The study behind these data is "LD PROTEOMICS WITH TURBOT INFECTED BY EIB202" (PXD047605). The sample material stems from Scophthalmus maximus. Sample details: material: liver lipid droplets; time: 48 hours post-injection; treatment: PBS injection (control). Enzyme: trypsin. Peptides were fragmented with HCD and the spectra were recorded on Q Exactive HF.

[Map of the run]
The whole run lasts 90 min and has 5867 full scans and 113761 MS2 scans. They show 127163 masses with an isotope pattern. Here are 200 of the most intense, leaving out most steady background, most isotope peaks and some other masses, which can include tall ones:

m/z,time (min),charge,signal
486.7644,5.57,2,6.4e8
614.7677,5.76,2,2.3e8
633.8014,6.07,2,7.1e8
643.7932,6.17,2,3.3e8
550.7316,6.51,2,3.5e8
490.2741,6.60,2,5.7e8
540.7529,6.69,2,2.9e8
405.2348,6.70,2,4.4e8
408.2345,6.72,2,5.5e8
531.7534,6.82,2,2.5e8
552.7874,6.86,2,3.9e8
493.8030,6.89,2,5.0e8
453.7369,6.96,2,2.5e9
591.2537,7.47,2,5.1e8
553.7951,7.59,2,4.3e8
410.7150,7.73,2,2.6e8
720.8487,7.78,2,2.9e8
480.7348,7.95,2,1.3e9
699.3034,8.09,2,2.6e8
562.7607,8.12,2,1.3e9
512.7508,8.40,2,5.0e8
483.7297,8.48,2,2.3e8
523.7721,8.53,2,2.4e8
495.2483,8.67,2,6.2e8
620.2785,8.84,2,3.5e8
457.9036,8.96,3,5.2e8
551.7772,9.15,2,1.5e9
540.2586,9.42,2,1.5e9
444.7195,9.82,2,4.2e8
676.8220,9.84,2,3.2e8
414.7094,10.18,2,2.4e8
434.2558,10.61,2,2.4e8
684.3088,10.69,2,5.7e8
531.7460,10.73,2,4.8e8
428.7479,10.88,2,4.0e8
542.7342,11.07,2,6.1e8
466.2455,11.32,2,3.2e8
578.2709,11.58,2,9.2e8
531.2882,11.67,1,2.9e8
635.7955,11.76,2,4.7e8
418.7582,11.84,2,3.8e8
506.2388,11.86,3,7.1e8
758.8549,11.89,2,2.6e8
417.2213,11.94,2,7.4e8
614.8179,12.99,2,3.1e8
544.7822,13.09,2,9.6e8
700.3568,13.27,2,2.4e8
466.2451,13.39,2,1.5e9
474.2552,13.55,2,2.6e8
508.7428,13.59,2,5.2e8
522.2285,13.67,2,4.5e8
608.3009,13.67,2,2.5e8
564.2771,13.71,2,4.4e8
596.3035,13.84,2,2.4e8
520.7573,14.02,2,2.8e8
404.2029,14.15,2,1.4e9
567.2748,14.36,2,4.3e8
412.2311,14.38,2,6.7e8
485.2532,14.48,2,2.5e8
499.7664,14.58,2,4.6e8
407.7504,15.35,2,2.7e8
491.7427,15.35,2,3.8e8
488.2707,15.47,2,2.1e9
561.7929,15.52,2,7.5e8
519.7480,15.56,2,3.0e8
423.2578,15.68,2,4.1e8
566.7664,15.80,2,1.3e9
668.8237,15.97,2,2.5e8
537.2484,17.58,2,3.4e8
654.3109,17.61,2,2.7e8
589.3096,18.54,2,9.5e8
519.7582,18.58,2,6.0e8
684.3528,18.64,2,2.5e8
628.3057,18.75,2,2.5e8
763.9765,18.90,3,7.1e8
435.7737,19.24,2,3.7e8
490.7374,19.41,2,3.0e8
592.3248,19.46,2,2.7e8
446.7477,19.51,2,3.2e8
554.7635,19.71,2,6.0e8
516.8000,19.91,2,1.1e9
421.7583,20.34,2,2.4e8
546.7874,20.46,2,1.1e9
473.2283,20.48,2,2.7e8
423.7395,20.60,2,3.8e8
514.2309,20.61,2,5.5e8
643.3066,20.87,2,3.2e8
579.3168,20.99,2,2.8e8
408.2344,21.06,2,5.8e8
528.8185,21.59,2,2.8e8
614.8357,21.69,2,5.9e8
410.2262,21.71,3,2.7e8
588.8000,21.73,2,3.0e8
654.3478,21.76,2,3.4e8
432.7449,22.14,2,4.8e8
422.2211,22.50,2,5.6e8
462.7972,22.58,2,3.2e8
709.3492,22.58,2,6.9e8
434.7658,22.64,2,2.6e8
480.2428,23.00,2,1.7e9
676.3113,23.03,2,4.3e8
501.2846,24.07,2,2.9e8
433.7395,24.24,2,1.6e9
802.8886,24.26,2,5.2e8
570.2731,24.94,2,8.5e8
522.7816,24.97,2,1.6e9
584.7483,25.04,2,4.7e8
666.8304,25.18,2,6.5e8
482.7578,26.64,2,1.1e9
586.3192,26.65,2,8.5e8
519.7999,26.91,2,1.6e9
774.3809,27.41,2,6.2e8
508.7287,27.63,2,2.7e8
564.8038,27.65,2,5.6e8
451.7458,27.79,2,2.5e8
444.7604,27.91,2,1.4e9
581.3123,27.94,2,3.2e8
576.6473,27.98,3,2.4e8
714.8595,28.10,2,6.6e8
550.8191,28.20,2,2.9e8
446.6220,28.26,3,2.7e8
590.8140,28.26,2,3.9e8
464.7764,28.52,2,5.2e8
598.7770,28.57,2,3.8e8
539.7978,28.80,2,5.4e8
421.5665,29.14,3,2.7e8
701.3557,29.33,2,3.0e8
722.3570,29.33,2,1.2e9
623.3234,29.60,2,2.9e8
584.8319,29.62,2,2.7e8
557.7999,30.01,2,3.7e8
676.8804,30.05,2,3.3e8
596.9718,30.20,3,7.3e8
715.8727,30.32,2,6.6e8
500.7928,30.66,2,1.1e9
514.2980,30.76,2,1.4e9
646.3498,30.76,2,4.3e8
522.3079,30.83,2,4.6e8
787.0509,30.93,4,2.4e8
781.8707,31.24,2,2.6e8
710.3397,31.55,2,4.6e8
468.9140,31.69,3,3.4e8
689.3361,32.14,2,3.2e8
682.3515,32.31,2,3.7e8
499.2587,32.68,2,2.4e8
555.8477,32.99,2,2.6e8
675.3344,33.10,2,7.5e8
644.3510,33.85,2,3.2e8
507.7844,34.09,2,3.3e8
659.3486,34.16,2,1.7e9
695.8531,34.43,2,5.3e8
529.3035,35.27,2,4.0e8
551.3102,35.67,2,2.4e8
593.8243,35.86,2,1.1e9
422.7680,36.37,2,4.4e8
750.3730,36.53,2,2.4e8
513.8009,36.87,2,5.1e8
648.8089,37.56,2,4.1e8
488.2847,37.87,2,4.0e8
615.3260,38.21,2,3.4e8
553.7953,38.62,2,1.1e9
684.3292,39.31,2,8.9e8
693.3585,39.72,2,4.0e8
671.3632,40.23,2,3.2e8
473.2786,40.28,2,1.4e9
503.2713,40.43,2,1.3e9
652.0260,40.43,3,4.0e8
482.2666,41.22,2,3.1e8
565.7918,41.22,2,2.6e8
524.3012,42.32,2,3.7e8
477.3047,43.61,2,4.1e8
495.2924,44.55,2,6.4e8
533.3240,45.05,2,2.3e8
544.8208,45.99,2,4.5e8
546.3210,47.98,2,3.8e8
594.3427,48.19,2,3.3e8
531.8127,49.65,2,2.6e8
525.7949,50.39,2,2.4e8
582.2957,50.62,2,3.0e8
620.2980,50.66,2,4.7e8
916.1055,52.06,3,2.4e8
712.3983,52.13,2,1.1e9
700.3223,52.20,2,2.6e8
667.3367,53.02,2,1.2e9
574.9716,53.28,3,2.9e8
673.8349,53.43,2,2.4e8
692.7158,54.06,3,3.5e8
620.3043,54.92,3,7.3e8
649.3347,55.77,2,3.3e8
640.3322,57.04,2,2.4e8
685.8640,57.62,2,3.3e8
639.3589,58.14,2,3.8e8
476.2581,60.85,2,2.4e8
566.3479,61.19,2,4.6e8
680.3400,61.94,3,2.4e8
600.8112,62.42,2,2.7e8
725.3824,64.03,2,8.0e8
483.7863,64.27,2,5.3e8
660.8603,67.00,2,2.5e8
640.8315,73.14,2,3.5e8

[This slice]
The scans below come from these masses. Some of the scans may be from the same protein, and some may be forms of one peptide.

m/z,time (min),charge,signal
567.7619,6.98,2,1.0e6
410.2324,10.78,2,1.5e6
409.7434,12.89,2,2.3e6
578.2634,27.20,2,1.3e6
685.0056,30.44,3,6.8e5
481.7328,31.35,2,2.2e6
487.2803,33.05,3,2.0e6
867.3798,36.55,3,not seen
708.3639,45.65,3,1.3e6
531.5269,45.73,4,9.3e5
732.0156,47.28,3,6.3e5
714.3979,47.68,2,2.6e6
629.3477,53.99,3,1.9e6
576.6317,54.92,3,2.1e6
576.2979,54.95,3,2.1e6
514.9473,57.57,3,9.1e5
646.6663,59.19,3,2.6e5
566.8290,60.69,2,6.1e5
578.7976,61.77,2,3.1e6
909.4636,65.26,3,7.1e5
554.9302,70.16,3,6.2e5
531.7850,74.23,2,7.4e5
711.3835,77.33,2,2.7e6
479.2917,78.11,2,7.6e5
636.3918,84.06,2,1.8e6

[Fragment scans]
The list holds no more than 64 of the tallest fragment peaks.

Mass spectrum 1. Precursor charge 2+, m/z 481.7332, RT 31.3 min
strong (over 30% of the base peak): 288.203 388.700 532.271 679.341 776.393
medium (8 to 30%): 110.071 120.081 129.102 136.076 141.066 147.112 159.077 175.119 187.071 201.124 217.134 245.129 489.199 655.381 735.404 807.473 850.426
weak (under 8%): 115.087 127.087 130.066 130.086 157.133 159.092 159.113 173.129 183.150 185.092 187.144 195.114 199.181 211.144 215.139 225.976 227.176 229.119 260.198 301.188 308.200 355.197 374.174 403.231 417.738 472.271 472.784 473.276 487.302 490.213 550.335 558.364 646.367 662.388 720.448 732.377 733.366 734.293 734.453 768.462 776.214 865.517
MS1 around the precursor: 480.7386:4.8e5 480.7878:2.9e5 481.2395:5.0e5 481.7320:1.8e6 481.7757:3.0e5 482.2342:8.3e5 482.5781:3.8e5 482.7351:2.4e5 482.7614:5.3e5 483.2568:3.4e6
Explained peaks: 175.119 (y1 +R), 288.203 (y2 +L), 403.231 (y3 +D), 532.271 (y4 +E), 679.341 (y5 +F), 776.393 (y6 +P), 388.700 (y6^2+), 187.071 (b2 +AD), 159.077 (a2), 201.124 (int. DL-CO), 217.134 (int. PF-CO), 229.119 (int. DL), 245.129 (int. PF), 374.174 (int. PFE), 489.199 (int. DPFE), 120.081 (imm(F))
What it could be:
- ADPFEDLR (confident, 99%)

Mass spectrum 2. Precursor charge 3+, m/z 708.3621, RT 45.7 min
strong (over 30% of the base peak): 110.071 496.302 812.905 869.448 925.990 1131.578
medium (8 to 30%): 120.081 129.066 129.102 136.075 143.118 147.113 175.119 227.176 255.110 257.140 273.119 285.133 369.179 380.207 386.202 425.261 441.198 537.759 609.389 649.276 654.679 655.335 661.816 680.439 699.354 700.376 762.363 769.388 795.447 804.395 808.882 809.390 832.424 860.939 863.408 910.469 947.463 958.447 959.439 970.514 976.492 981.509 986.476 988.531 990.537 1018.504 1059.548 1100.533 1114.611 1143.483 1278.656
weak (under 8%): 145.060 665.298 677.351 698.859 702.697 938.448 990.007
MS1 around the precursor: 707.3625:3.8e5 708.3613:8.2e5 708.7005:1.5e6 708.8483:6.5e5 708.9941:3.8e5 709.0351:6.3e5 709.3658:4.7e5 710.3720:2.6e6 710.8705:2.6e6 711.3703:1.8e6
Explained peaks: 175.119 (y1 +R), 425.261 (y3 +HL), 496.302 (y4 +A), 609.389 (y5 +I), 795.447 (y7 +DA), 910.469 (y8 +D), 769.388 (y13^2+), 812.905 (y14^2+ +S), 869.448 (y15^2+ +L), 925.990 (y16^2+ +L), 990.007 (y17^2+ +Q), 145.060 (b2 +GS), 273.119 (b3 +Q), 386.202 (b4 +L), 1100.533 (b10), 804.395 (y14-NH3^2+), 860.939 (y15-NH3^2+), 981.509 (y17-NH3^2+), 255.110 (b3-H2O), 369.179 (b4-NH3), 702.697 (precursor-NH3^3+), 227.176 (int. LL), 110.071 (imm(H))
What it could be:
- GSQLLSNRDEIDDAIAHLR (fairly confident, 90%)

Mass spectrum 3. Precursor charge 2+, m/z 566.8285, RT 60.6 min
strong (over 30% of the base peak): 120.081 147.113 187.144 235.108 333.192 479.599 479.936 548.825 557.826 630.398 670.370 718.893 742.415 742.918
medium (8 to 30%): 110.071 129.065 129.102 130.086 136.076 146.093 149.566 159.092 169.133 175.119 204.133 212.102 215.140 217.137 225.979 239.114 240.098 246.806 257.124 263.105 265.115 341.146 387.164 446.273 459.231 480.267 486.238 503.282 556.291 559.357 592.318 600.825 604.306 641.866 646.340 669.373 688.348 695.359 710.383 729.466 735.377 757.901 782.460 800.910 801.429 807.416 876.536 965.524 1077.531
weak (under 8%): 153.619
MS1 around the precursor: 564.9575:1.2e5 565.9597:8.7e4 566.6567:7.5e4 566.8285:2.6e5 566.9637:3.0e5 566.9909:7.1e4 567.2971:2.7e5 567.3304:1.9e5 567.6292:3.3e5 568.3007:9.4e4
Explained peaks: 147.113 (y1 +K), 333.192 (y2 +W), 446.273 (y3 +L), 559.357 (y4 +L), 630.398 (y5 +A), 729.466 (y6 +V), 876.536 (y7 +F), 257.124 (b2 +QQ), 129.102 (y1-H2O), 130.086 (y1-NH3), 239.114 (b2-H2O), 240.098 (b2-NH3), 387.164 (b3-NH3), 486.238 (b4-NH3), 556.291 (b5-H2O), 669.373 (b6-H2O), 782.460 (b7-H2O), 557.826 (precursor-H2O^2+), 120.081 (imm(F)), 159.092 (imm(W))
What it could be:
- QQFVALLWK (leaning, 80%)
- QQFVALIWK (doubtful, 20%)
The I/L forms fit the peaks equally well.

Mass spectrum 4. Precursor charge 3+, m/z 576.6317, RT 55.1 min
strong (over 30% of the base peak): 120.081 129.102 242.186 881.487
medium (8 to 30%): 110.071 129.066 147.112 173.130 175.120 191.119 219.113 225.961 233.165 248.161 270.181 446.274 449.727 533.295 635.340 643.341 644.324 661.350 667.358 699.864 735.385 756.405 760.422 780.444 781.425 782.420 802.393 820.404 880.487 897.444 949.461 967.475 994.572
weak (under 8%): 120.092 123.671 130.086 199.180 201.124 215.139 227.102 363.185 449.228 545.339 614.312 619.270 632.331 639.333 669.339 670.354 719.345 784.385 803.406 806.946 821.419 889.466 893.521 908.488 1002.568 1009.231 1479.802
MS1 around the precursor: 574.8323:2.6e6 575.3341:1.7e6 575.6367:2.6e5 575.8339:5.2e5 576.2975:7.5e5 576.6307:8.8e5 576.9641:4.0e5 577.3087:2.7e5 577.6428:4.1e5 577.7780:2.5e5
Explained peaks: 147.112 (y1 +K), 248.161 (y2 +T), 363.185 (y3 +D), 533.295 (y5 +GL), 661.350 (y6 +Q), 760.422 (y7 +V), 632.331 (b5), 719.345 (b6 +S), 820.404 (b7 +T), 967.475 (b8 +F), 129.102 (y1-H2O), 130.086 (y1-NH3), 643.341 (y6-H2O), 644.324 (y6-NH3), 889.466 (y8-H2O), 639.333 (y12-H2O^2+), 614.312 (b5-H2O), 802.393 (b7-H2O), 949.461 (b8-H2O), 173.130 (int. SL-CO), 201.124 (int. SL), 110.071 (imm(H)), 120.081 (imm(F))
What it could be:
- FFHSLSTFVQGLDTK with an M+1 precursor (confident, 99%)

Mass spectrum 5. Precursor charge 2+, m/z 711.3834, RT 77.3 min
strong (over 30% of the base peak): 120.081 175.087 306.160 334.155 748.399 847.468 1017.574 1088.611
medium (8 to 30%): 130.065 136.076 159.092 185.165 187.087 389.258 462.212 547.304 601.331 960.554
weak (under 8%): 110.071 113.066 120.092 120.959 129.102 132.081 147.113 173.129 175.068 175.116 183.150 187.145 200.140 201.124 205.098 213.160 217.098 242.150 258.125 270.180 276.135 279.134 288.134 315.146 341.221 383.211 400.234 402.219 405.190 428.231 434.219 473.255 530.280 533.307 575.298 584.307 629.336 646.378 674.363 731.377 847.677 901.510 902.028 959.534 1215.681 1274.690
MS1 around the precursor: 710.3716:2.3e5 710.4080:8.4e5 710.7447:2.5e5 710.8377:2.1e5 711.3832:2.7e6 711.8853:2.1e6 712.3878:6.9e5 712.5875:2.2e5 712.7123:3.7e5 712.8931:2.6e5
Explained peaks: 601.331 (y5), 748.399 (y6 +F), 847.468 (y7 +V), 960.554 (y8 +I), 1017.574 (y9 +G), 1088.611 (y10 +A), 1274.690 (y11 +W), 334.155 (b2 +FW), 405.190 (b3 +A), 462.212 (b4 +G), 575.298 (b5 +I), 674.363 (b6 +V), 584.307 (y5-NH3), 731.377 (y6-NH3), 629.336 (y11-NH3^2+), 306.160 (a2), 434.219 (a4), 547.304 (a5), 185.165 (int. IV-CO), 213.160 (int. IV), 242.150 (int. AGI), 258.125 (int. WA), 270.180 (int. GIV), 315.146 (int. WAG), 341.221 (int. AGIV), 428.231 (int. WAGI), 120.081 (imm(F)), 159.092 (imm(W))
What it could be:
- FWAGIVFPDITR (confident, 99%)

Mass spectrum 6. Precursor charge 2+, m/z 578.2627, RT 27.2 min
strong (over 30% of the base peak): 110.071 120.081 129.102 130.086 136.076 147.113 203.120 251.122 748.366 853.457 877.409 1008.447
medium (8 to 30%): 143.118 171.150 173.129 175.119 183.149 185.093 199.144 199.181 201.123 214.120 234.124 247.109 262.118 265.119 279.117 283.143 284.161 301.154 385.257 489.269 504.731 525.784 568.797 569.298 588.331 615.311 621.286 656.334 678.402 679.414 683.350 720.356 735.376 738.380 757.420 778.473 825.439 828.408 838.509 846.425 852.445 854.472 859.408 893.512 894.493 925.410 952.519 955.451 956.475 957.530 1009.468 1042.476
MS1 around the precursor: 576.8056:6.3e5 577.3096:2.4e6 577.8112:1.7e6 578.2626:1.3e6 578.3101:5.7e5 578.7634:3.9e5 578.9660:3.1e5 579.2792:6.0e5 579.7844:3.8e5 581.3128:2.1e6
Explained peaks: 147.113 (y1 +K), 489.269 (y4 +NLD), 588.331 (y5 +V), 748.366 (y6 +C(+57.02)), 877.409 (y7 +E), 1008.447 (y8 +M), 504.731 (y8^2+), 279.117 (b2 +FM), 129.102 (y1-H2O), 130.086 (y1-NH3), 859.408 (y7-H2O), 251.122 (a2), 120.081 (imm(F))
What it could be:
- FMEC(+57.02)VNLDK (confident, 99%)

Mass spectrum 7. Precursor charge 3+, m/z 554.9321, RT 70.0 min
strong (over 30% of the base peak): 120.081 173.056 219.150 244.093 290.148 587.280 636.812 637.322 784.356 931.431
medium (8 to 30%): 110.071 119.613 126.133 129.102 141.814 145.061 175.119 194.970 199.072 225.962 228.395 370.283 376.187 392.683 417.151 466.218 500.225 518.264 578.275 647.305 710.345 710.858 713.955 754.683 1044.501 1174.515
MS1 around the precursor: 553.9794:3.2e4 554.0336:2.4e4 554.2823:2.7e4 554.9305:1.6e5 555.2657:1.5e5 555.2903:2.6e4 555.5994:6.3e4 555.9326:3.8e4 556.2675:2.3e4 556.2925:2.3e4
Explained peaks: 175.119 (y1 +R), 290.148 (y2 +D), 518.264 (y4 +LD), 647.305 (y5 +E), 784.356 (y6 +H), 392.683 (y6^2+), 931.431 (y7 +F), 466.218 (y7^2+), 1044.501 (y8 +L), 587.280 (y9^2+ +E), 636.812 (y10^2+ +V), 710.345 (y11^2+ +F), 173.056 (b2 +DG), 244.093 (b3 +A), 578.275 (y9-H2O^2+), 145.061 (a2), 376.187 (int. FVE), 110.071 (imm(H)), 120.081 (imm(F))
What it could be:
- DGAFVELFHELDDR (confident, 99%)

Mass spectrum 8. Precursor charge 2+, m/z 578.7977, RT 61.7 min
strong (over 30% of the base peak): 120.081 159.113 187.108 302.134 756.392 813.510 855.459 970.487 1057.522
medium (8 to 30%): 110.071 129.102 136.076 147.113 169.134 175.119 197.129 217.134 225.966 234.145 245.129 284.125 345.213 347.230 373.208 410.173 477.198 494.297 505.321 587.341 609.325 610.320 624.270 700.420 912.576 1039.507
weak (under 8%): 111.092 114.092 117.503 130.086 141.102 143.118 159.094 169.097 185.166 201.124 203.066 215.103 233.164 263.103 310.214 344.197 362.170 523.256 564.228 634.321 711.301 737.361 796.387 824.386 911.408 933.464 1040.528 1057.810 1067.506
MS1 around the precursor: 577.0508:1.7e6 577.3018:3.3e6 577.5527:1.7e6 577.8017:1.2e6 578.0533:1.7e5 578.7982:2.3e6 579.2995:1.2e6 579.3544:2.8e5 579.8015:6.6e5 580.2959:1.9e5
Explained peaks: 147.113 (y1 +K), 234.145 (y2 +S), 347.230 (y3 +L), 494.297 (y4 +F), 609.325 (y5 +D), 756.392 (y6 +F), 855.459 (y7 +V), 970.487 (y8 +D), 1057.522 (y9 +S), 187.108 (b2 +VS), 302.134 (b3 +D), 129.102 (y1-H2O), 130.086 (y1-NH3), 1039.507 (y9-H2O), 169.097 (b2-H2O), 284.125 (b3-H2O), 159.113 (a2), 201.124 (int. LS), 203.066 (int. SD), 215.103 (int. DV), 263.103 (int. FD), 362.170 (int. DVF), 410.173 (int. FDF), 477.198 (int. DVFD), 523.256 (int. FDFL), 120.081 (imm(F))
What it could be:
- VSDVFDFLSK (confident, 99%)
Probable co-eluting peptide: FPVLILEPTK/2 at m/z 578.85, with 245.129 (b2), 344.197 (b3), 345.213 (y3), 587.341 (y5), 700.420 (y6), 813.510 (y7), 912.576 (y8)

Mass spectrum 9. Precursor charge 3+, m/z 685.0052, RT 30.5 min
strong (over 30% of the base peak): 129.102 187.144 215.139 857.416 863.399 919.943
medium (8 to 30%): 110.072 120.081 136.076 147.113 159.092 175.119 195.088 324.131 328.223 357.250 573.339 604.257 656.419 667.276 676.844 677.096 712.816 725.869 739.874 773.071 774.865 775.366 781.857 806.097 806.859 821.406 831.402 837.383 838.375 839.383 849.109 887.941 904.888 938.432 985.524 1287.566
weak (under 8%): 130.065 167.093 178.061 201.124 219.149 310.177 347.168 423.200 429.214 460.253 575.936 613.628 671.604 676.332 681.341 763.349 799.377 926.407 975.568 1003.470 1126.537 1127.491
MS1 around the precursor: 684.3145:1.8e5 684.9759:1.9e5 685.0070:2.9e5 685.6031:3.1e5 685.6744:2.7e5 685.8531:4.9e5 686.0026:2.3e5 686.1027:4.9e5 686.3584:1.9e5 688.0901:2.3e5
Explained peaks: 175.119 (y1 +R), 347.168 (y3 +GD), 460.253 (y4 +L), 573.339 (y5 +I), 1003.470 (y9), 1287.566 (y11 +HM(+15.99)), 712.816 (y12^2+ +H), 763.349 (y13^2+ +T), 806.859 (y14^2+ +S), 863.399 (y15^2+ +L), 575.936 (y15^3+), 919.943 (y16^2+ +I), 613.628 (y16^3+), 215.139 (b2 +TI), 328.223 (b3 +I), 831.402 (y15-CH4SO^2+), 887.941 (y16-CH4SO^2+), 187.144 (a2), 110.072 (imm(H))
What it could be:
- TIILSTHHM(+15.99)DEADILGDR (confident, 98%)

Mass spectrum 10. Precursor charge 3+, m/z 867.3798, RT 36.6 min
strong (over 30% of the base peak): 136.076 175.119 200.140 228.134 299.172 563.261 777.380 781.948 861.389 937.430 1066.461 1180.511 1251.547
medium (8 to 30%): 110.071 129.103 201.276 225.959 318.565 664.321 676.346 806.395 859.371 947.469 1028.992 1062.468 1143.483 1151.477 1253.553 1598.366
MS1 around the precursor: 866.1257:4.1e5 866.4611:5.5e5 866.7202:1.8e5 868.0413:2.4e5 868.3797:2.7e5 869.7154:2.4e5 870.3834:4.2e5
Explained peaks: 175.119 (y1 +R), 563.261 (y4 +C(+57.02)VE), 676.346 (y5 +L), 937.430 (y7 +C(+57.02)T), 1066.461 (y8 +E), 1180.511 (y9 +N), 1251.547 (y10 +A), 1151.477 (y20^2+), 228.134 (b2 +NL), 299.172 (b3 +A), 200.140 (a2), 136.076 (imm(Y))
What it could be:
- NLAPVC(+57.02)GSDGNTYANEC(+57.02)TLC(+57.02)VER (fairly confident, 90%)

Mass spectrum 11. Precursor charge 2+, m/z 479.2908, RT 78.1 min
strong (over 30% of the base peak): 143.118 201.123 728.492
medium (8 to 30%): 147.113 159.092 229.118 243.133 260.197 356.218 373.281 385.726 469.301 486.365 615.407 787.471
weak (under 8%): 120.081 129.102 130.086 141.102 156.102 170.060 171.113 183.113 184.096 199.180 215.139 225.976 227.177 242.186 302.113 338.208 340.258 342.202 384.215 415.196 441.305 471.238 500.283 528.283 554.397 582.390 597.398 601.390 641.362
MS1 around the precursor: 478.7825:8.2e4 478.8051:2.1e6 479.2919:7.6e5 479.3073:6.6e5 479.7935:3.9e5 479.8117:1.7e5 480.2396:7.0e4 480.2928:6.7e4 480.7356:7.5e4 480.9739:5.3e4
Explained peaks: 147.113 (y1 +K), 260.197 (y2 +L), 373.281 (y3 +L), 486.365 (y4 +L), 601.390 (y5 +D), 787.471 (y6 +W), 171.113 (b2 +GI), 129.102 (y1-H2O), 130.086 (y1-NH3), 242.186 (y2-H2O), 385.726 (y6-NH3^2+), 143.118 (a2), 340.258 (int. LLL), 342.202 (int. DLL), 415.196 (int. IWD), 528.283 (int. IWDL), 159.092 (imm(W))
What it could be:
- GIWDLLLK (confident, 98%)

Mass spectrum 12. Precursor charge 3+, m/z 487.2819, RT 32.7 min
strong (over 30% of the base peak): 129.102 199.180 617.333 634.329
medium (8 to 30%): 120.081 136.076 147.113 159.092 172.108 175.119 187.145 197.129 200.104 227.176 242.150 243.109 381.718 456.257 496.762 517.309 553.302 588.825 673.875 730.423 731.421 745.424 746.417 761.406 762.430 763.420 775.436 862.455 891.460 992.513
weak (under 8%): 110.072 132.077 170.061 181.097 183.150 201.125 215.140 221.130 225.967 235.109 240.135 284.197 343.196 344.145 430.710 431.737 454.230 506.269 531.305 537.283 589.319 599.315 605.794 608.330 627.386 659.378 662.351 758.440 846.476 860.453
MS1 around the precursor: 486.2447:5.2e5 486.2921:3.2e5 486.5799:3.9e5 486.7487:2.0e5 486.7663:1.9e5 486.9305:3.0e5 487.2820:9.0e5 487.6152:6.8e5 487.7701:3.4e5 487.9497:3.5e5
Explained peaks: 175.119 (y1 +R), 537.283 (y5), 634.329 (y6 +P), 762.430 (y7 +K), 381.718 (y7^2+), 891.460 (y8 +E), 992.513 (y9 +T), 496.762 (y9^2+), 553.302 (y10^2+ +L), 588.825 (y11^2+ +A), 617.333 (y12^2+ +G), 673.875 (y13^2+ +L), 227.176 (b2 +LL), 284.197 (b3 +G), 608.330 (y12-H2O^2+), 199.180 (a2), 187.145 (int. LT-CO), 197.129 (int. LT-H2O), 215.140 (int. LT), 242.150 (int. LGA), 343.196 (int. GALT), 120.081 (imm(F))
What it could be:
- LLGALTEKPGFGTR (confident, 99%)

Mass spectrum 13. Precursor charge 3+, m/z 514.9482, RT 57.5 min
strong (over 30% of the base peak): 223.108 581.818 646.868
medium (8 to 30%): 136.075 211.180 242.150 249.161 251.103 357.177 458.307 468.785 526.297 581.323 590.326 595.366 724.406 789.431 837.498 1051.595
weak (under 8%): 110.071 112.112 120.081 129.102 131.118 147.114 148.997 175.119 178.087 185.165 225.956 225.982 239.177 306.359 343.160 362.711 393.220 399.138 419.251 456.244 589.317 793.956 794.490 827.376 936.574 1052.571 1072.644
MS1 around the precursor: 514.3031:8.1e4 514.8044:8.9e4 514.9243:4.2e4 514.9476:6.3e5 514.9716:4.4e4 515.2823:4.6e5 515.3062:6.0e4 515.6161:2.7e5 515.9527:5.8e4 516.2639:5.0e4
Explained peaks: 175.119 (y1 +R), 458.307 (y4 +GII), 595.366 (y5 +H), 724.406 (y6 +E), 362.711 (y6^2+), 837.498 (y7 +I), 419.251 (y7^2+), 936.574 (y8 +V), 468.785 (y8^2+), 1051.595 (y9 +D), 526.297 (y9^2+), 590.326 (y10^2+ +Q), 646.868 (y11^2+ +L), 251.103 (b2 +SY), 581.323 (y10-H2O^2+), 581.818 (y10-NH3^2+), 223.108 (a2), 242.150 (int. LQ), 343.160 (int. QDV), 357.177 (int. LQD), 456.244 (int. LQDV), 110.071 (imm(H)), 136.075 (imm(Y))
What it could be:
- SYLQDVIEHGIIR (confident, 99%)

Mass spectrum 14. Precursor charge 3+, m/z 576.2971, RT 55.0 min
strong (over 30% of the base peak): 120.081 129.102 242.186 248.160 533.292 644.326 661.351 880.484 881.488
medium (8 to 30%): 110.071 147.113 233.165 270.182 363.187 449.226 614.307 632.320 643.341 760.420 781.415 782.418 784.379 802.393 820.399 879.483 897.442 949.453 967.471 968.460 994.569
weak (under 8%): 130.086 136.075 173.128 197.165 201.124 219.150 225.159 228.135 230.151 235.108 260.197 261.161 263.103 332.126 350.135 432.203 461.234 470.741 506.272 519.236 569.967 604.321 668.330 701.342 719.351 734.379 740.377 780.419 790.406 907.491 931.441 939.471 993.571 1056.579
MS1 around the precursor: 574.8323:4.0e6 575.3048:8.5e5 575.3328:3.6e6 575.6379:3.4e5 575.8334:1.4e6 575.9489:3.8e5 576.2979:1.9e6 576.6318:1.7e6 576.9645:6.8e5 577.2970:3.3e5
Explained peaks: 147.113 (y1 +K), 248.160 (y2 +T), 363.187 (y3 +D), 533.292 (y5 +GL), 661.351 (y6 +Q), 760.420 (y7 +V), 907.491 (y8 +F), 790.406 (y14^2+), 432.203 (b3 +FFH), 519.236 (b4 +S), 632.320 (b5 +L), 719.351 (b6 +S), 820.399 (b7 +T), 967.471 (b8 +F), 129.102 (y1-H2O), 130.086 (y1-NH3), 230.151 (y2-H2O), 643.341 (y6-H2O), 644.326 (y6-NH3), 614.307 (b5-H2O), 701.342 (b6-H2O), 802.393 (b7-H2O), 949.453 (b8-H2O), 604.321 (a5), 939.471 (a8), 173.128 (int. SL-CO), 201.124 (int. SL), 228.135 (int. VQ), 110.071 (imm(H)), 120.081 (imm(F))
What it could be:
- FFHSLSTFVQGLDTK (confident, 99%)

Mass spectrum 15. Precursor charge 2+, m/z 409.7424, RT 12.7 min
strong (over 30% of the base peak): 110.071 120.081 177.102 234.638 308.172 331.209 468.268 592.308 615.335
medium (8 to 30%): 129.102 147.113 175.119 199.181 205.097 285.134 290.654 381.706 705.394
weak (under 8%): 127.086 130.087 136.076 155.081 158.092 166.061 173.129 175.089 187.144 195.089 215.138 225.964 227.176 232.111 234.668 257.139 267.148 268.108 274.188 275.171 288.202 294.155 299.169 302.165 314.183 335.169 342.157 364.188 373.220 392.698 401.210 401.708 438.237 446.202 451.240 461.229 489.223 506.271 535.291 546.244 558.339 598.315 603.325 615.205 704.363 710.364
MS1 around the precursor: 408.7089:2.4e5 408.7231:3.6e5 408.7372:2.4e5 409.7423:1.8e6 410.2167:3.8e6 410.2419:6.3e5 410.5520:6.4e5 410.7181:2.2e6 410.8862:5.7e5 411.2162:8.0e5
Explained peaks: 147.113 (y1 +K), 275.171 (y2 +Q), 438.237 (y3 +Y), 535.291 (y4 +P), 592.308 (y5 +G), 705.394 (y6 +L), 227.176 (b2 +IL), 129.102 (y1-H2O), 130.087 (y1-NH3), 199.181 (a2), 136.076 (imm(Y))
What it could be:
- ILGPYQK (fairly confident, 90%)
Probable co-eluting peptide: GFFHGVR/2 at m/z 410.22, with 175.119 (y1), 205.097 (b2), 274.188 (y2), 331.209 (y3), 468.268 (y4), 489.223 (b4), 546.244 (b5), 615.335 (y5)

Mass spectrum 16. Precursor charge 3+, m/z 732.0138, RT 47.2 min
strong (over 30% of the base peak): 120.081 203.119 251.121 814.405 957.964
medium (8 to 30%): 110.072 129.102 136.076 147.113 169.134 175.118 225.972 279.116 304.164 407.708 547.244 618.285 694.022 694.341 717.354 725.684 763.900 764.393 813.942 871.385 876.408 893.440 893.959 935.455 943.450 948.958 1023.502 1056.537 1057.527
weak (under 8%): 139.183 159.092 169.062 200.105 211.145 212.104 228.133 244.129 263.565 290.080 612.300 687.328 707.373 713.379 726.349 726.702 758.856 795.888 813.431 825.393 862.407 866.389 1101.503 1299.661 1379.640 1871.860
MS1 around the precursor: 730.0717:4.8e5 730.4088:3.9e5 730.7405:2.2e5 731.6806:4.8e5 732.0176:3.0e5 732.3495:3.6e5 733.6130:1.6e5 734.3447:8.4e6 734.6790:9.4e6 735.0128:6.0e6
Explained peaks: 175.118 (y1 +R), 304.164 (y2 +E), 547.244 (y4 +NE), 618.285 (y5 +A), 717.354 (y6 +V), 814.405 (y7 +P), 407.708 (y7^2+), 943.450 (y8 +E), 1056.537 (y9 +L), 1299.661 (y11 +DK), 763.900 (y13^2+ +NL), 813.431 (y14^2+ +V), 893.440 (y15^2+ +C(+57.02)), 957.964 (y16^2+ +E), 1023.502 (y17^2+ +M), 279.116 (b2 +FM), 1379.640 (b11), 948.958 (y16-H2O^2+), 1871.860 (b16-H2O), 251.121 (a2), 725.684 (precursor-H2O^3+), 228.133 (int. NL), 244.129 (int. DK), 290.080 (int. EC(+57.02)), 120.081 (imm(F))
What it could be:
- FMEC(+57.02)VNLDKLEPVANEER with an M+1 precursor (confident, 99%)

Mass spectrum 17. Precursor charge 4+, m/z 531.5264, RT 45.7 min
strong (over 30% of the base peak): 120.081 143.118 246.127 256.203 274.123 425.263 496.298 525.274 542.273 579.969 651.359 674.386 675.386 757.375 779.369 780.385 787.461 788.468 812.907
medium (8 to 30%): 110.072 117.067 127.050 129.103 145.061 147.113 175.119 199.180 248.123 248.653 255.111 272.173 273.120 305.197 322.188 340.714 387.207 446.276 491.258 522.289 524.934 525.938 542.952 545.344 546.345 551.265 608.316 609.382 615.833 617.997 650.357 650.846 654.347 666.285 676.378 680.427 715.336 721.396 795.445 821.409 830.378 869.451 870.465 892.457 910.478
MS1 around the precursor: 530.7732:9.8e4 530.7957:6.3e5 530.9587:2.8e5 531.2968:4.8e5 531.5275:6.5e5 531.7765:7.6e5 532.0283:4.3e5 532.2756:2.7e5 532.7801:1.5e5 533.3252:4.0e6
The same neutral mass as scan 2, in a different charge state and at about the same time. Shared peaks include that scan's y1, y3, y4, y5, y7, y8, y14^2+ and y15^2+.
Explained peaks: 175.119 (y1 +R), 425.263 (y3 +HL), 496.298 (y4 +A), 248.653 (y4^2+), 609.382 (y5 +I), 305.197 (y5^2+), 680.427 (y6 +A), 340.714 (y6^2+), 795.445 (y7 +D), 910.478 (y8 +D), 812.907 (y14^2+), 542.273 (y14^3+), 869.451 (y15^2+ +L), 579.969 (y15^3+), 145.061 (b2 +GS), 273.120 (b3 +Q), 892.457 (y8-H2O), 127.050 (b2-H2O), 255.111 (b3-H2O), 117.067 (a2), 322.188 (int. IAH), 110.072 (imm(H))
What it could be:
- GSQLLSNRDEIDDAIAHLR (confident, 99%)
Probable co-eluting peptide: C(+57.02)LIEVLASR/2 at m/z 530.79, with 274.123 (b2), 387.207 (b3), 446.276 (y4), 545.344 (y5), 674.386 (y6)

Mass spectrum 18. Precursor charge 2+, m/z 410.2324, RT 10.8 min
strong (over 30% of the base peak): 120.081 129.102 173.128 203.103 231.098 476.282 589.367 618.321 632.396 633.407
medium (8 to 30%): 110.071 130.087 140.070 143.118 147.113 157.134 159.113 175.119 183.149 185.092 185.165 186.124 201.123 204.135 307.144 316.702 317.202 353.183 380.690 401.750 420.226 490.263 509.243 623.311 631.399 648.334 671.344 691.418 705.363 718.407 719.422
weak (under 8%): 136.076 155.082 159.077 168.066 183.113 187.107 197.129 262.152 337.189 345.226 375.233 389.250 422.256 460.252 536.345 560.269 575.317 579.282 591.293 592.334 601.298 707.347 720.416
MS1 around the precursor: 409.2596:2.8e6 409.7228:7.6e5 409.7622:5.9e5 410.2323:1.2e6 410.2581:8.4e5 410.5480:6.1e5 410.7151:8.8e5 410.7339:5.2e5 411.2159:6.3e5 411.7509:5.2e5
Explained peaks: 175.119 (y1 +R), 389.250 (y3 +TI), 476.282 (y4 +S), 589.367 (y5 +L), 718.407 (y6 +E), 231.098 (b2 +TE), 203.103 (a2)
What it could be:
- TELSTIR (leaning, 80%)

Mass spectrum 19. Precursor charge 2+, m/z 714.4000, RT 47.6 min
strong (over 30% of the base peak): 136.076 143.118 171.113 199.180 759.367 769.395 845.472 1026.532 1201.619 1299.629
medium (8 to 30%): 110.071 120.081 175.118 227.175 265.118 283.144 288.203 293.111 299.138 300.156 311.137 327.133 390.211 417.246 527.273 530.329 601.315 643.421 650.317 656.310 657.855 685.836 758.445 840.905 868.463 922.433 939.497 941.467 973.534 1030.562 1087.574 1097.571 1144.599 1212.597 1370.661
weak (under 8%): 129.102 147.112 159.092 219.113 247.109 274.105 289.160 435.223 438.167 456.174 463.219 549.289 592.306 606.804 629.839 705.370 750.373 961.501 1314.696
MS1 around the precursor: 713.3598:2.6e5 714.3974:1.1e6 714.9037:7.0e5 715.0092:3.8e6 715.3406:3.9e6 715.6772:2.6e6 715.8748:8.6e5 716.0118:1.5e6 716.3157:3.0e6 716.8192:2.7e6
Explained peaks: 175.118 (y1 +R), 288.203 (y2 +L), 417.246 (y3 +E), 530.329 (y4 +L), 643.421 (y5 +I), 758.445 (y6 +D), 845.472 (y7 +S), 973.534 (y8 +Q), 1030.562 (y9 +G), 1087.574 (y10 +G), 1144.599 (y11 +G), 1201.619 (y12 +G), 601.315 (y12^2+), 1314.696 (y13 +L), 657.855 (y13^2+), 227.175 (b2 +IL), 592.306 (y12-H2O^2+), 199.180 (a2)
What it could be:
- ILGGGGQSDILELR (confident, 99%)
Probable co-eluting peptide: AVEYYFASDASAVIEHTNR/3 at m/z 715.00, with 171.113 (b2), 289.160 (y2), 300.156 (b3), 390.211 (y3), 463.219 (b4), 527.273 (y4), 656.310 (y5), 769.395 (y6), 868.463 (y7), 939.497 (y8), 1026.532 (y9), 1097.571 (y10), 1212.597 (y11), 1299.629 (y12), 1370.661 (y13)

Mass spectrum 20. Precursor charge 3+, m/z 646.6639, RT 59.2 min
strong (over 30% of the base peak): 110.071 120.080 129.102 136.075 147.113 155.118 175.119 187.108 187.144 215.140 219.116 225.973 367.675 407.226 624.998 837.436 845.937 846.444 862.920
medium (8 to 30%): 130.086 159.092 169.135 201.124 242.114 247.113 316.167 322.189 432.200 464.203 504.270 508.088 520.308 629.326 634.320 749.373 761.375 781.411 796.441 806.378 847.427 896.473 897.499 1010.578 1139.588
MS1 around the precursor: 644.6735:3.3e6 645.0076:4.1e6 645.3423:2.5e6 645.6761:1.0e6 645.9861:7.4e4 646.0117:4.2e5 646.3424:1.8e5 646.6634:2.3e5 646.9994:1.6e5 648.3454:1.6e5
Explained peaks: 147.113 (y1 +K), 407.226 (y3 +PY), 520.308 (y4 +L), 796.441 (y6 +YI), 897.499 (y7 +T), 1010.578 (y8 +I), 781.411 (y13^2+), 845.937 (y14^2+ +E), 247.113 (b2 +M(+15.99)V), 464.203 (b8^2+), 129.102 (y1-H2O), 130.086 (y1-NH3), 837.436 (y14-NH3^2+), 219.116 (a2), 110.071 (imm(H)), 136.075 (imm(Y)), 846.444 (y14^2+ iso1)
What it could be:
- M(+15.99)VEDLGHEITYILPYK with an M+1 precursor (fairly confident, 90%)

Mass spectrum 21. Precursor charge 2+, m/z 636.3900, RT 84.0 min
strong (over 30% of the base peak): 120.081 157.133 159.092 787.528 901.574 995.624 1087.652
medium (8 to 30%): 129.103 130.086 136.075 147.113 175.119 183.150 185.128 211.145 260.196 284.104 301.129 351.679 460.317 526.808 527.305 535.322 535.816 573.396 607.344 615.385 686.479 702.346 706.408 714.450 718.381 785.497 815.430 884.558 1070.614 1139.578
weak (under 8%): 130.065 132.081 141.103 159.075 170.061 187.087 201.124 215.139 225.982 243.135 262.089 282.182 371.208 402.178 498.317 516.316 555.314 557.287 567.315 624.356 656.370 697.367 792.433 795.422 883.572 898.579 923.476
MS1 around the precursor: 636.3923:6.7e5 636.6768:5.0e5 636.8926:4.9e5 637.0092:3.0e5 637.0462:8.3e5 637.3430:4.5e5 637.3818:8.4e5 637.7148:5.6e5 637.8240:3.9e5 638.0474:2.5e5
Explained peaks: 147.113 (y1 +K), 260.196 (y2 +I), 460.317 (y4 +SI), 573.396 (y5 +L), 686.479 (y6 +I), 787.528 (y7 +T), 901.574 (y8 +N), 1087.652 (y9 +W), 185.128 (b2 +AL), 371.208 (b3 +W), 129.103 (y1-H2O), 130.086 (y1-NH3), 1070.614 (y9-NH3), 535.322 (y9-H2O^2+), 535.816 (y9-NH3^2+), 157.133 (a2), 201.124 (int. LS), 215.139 (int. TI), 301.129 (int. WN), 402.178 (int. WNT), 159.092 (imm(W))
What it could be:
- ALWNTILSIIK (confident, 99%)
Probable co-eluting peptide: IEVVNM(+15.99)LVPLAVVEIVR/3 at m/z 637.04, with 175.119 (y1), 243.135 (b2), 516.316 (y4), 555.314 (b5), 615.385 (y5), 702.346 (b6), 714.450 (y6), 815.430 (b7), 995.624 (y9)

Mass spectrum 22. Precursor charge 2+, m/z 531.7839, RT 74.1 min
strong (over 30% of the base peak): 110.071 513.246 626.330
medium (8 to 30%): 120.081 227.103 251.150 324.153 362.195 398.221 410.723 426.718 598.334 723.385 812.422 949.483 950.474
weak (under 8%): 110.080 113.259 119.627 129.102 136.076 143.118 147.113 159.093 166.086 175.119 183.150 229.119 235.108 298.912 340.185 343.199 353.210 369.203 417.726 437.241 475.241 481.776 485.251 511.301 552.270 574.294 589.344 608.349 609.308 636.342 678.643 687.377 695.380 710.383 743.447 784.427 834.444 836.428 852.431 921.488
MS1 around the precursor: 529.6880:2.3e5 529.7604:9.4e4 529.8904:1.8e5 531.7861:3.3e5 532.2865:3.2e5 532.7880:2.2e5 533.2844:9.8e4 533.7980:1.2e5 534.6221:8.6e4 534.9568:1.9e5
Explained peaks: 147.113 (y1 +K), 511.301 (y4 +HIN), 608.349 (y5 +P), 723.385 (y6 +D), 362.195 (y6^2+), 852.431 (y7 +E), 426.718 (y7^2+), 949.483 (y8 +P), 475.241 (y8^2+), 340.185 (b3 +LPE), 552.270 (b5 +DP), 129.102 (y1-H2O), 183.150 (a2), 110.071 (imm(H))
What it could be:
- LPEDPHINK (confident, 98%)

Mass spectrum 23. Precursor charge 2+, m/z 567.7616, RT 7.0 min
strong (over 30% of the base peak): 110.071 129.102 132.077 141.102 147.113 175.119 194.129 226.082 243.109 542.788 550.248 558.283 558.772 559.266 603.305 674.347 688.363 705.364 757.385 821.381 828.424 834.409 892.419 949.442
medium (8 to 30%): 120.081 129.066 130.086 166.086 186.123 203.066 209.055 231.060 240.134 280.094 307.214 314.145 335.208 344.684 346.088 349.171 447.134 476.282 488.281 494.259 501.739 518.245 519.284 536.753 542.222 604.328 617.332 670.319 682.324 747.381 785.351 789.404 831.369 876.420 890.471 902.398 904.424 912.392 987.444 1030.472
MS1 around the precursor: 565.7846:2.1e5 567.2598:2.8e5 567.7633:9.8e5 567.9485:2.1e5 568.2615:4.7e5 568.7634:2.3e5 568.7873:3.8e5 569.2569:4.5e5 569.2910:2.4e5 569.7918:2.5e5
Explained peaks: 175.119 (y1 +R), 488.281 (y4 +ALE), 603.305 (y5 +D), 674.347 (y6 +A), 821.381 (y7 +M(+15.99)), 892.419 (y8 +A), 243.109 (b2 +NQ), 314.145 (b3 +A), 831.369 (b8), 757.385 (y7-CH4SO), 828.424 (y8-CH4SO), 501.739 (y9-H2O^2+), 226.082 (b2-NH3)
What it could be:
- NQAM(+15.99)ADALER (confident, 99%)

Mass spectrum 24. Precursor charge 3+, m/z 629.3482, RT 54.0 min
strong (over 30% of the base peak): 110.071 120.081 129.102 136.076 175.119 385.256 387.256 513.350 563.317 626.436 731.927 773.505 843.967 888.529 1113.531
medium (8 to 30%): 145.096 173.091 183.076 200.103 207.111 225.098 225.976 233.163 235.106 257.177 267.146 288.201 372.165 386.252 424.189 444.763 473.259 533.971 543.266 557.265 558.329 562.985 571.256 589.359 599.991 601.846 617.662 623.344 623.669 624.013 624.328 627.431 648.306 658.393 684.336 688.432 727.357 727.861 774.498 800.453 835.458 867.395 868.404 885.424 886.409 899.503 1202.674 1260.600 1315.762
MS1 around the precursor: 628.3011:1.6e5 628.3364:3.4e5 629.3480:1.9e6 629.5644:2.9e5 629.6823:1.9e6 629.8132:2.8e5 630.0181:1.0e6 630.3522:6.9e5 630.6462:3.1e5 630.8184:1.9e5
Explained peaks: 175.119 (y1 +R), 288.201 (y2 +I), 385.256 (y3 +P), 513.350 (y4 +K), 257.177 (y4^2+), 626.436 (y5 +L), 773.505 (y6 +F), 387.256 (y6^2+), 888.529 (y7 +D), 444.763 (y7^2+), 558.329 (y9^2+ +NL), 1202.674 (y10 +S), 601.846 (y10^2+), 1315.762 (y11 +L), 658.393 (y11^2+), 731.927 (y12^2+ +F), 800.453 (y13^2+ +H), 533.971 (y13^3+), 843.967 (y14^2+ +S), 562.985 (y14^3+), 200.103 (b2 +AQ), 424.189 (b4 +SH), 571.256 (b5 +F), 684.336 (b6 +L), 885.424 (b8 +SN), 1113.531 (b10 +LD), 557.265 (b10^2+), 1260.600 (b11 +F), 835.458 (y14-NH3^2+), 899.503 (y15-NH3^2+), 183.076 (b2-NH3), 867.395 (b8-H2O), 868.404 (b8-NH3), 543.266 (a5), 623.344 (precursor-H2O^3+), 623.669 (precursor-NH3^3+), 225.098 (int. SH), 372.165 (int. SHF), 110.071 (imm(H)), 120.081 (imm(F)), 563.317 (y14^3+ iso1)
What it could be:
- AQSHFLSNLDFLKPIR (confident, 99%)

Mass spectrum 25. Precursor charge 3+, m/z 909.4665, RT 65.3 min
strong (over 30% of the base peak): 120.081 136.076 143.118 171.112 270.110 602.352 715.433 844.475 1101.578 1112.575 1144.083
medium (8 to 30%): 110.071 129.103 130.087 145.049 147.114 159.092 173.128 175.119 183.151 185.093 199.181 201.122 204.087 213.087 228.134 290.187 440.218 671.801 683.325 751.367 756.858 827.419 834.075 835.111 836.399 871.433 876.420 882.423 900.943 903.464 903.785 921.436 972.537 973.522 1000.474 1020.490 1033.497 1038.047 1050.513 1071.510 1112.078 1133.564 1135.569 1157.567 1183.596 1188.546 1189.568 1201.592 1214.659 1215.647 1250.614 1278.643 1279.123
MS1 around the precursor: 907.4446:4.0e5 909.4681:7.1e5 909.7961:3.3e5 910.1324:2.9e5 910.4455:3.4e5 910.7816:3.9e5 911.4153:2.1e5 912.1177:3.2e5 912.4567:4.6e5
Explained peaks: 147.114 (y1 +K), 602.352 (y6), 715.433 (y7 +L), 844.475 (y8 +E), 972.537 (y9 +Q), 1101.578 (y10 +E), 1214.659 (y11 +I), 903.464 (y16^2+), 1038.047 (y18^2+ +LR), 1144.083 (y20^2+ +PD), 1201.592 (y21^2+ +D), 1278.643 (y23^2+ +GP), 171.112 (b2 +VA), 228.134 (b3 +G), 440.218 (b5 +PD), 683.325 (b13^2+), 756.858 (b14^2+ +F), 129.103 (y1-H2O), 130.087 (y1-NH3), 1112.078 (y20-CH4SO^2+), 1135.569 (y20-NH3^2+), 143.118 (a2), 903.785 (precursor-NH3^3+), 185.093 (int. PD-CO), 213.087 (int. PD), 270.110 (int. GPD), 120.081 (imm(F)), 1112.575 (y20-CH4SO^2+ iso1)
What it could be:
- VAGPDPDLRPAM(+15.99)EFIEQELPGSTLK (confident, 99%)

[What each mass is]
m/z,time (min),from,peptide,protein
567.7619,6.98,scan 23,NQAM(+15.99)ADALER,P-type phospholipid transporter (A0A6A4SVT0)
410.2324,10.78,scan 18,TELSTIR (uncertain),"P-type phospholipid transporter (A0A6A4SVT0), if the peptide is right"
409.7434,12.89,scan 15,ILGPYQK,P-type phospholipid transporter (A0A6A4SVT0)
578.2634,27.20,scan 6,FMEC(+57.02)VNLDK,P-type phospholipid transporter (A0A6A4SVT0)
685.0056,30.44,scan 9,TIILSTHHM(+15.99)DEADILGDR,P-type phospholipid transporter (A0A6A4SVT0)
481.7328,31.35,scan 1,ADPFEDLR,P-type phospholipid transporter (A0A6A4SVT0)
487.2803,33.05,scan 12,LLGALTEKPGFGTR,P-type phospholipid transporter (A0A6A4SVT0)
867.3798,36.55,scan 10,NLAPVC(+57.02)GSDGNTYANEC(+57.02)TLC(+57.02)VER,P-type phospholipid transporter (A0A6A4SVT0)
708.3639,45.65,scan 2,GSQLLSNRDEIDDAIAHLR,P-type phospholipid transporter (A0A6A4SVT0)
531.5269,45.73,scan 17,GSQLLSNRDEIDDAIAHLR,P-type phospholipid transporter (A0A6A4SVT0)
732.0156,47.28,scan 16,FMEC(+57.02)VNLDKLEPVANEER with an M+1 precursor,P-type phospholipid transporter (A0A6A4SVT0)
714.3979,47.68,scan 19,ILGGGGQSDILELR,P-type phospholipid transporter (A0A6A4SVT0)
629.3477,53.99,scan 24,AQSHFLSNLDFLKPIR,P-type phospholipid transporter (A0A6A4SVT0)
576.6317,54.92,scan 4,FFHSLSTFVQGLDTK with an M+1 precursor,P-type phospholipid transporter (A0A6A4SVT0)
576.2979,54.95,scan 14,FFHSLSTFVQGLDTK,P-type phospholipid transporter (A0A6A4SVT0)
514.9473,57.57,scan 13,SYLQDVIEHGIIR,P-type phospholipid transporter (A0A6A4SVT0)
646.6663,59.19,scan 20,M(+15.99)VEDLGHEITYILPYK with an M+1 precursor,P-type phospholipid transporter (A0A6A4SVT0)
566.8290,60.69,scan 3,QQFVALLWK (I or L uncertain),P-type phospholipid transporter (A0A6A4SVT0)
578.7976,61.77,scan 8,VSDVFDFLSK,P-type phospholipid transporter (A0A6A4SVT0)
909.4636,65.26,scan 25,VAGPDPDLRPAM(+15.99)EFIEQELPGSTLK,P-type phospholipid transporter (A0A6A4SVT0)
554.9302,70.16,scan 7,DGAFVELFHELDDR,P-type phospholipid transporter (A0A6A4SVT0)
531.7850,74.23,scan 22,LPEDPHINK,P-type phospholipid transporter (A0A6A4SVT0)
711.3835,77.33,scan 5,FWAGIVFPDITR,P-type phospholipid transporter (A0A6A4SVT0)
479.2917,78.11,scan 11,GIWDLLLK,P-type phospholipid transporter (A0A6A4SVT0)
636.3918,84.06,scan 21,ALWNTILSIIK,P-type phospholipid transporter (A0A6A4SVT0)

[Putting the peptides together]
- Scans 1, 2, 3, 4, 5, 6, 7, 8, 9, 10, 11, 12, 13, 14, 15, 16, 17, 19, 20, 21, 22, 23, 24 and 25: 22 peptides of P-type phospholipid transporter (F2P81_010491, A0A6A4SVT0). These scans cover residues 264-279, 499-508, 539-556, 570-581, 619-626, 633-645, 1109-1116, 1122-1139, 1238-1253, 1257-1270, 1370-1378, 1438-1460, 1584-1602, 1616-1630, 1868-1877, 1945-1958, 2125-2135, 2188-2212, 2300-2322 and 2481-2487 of its 3887 residues. Scan 18 may belong here too.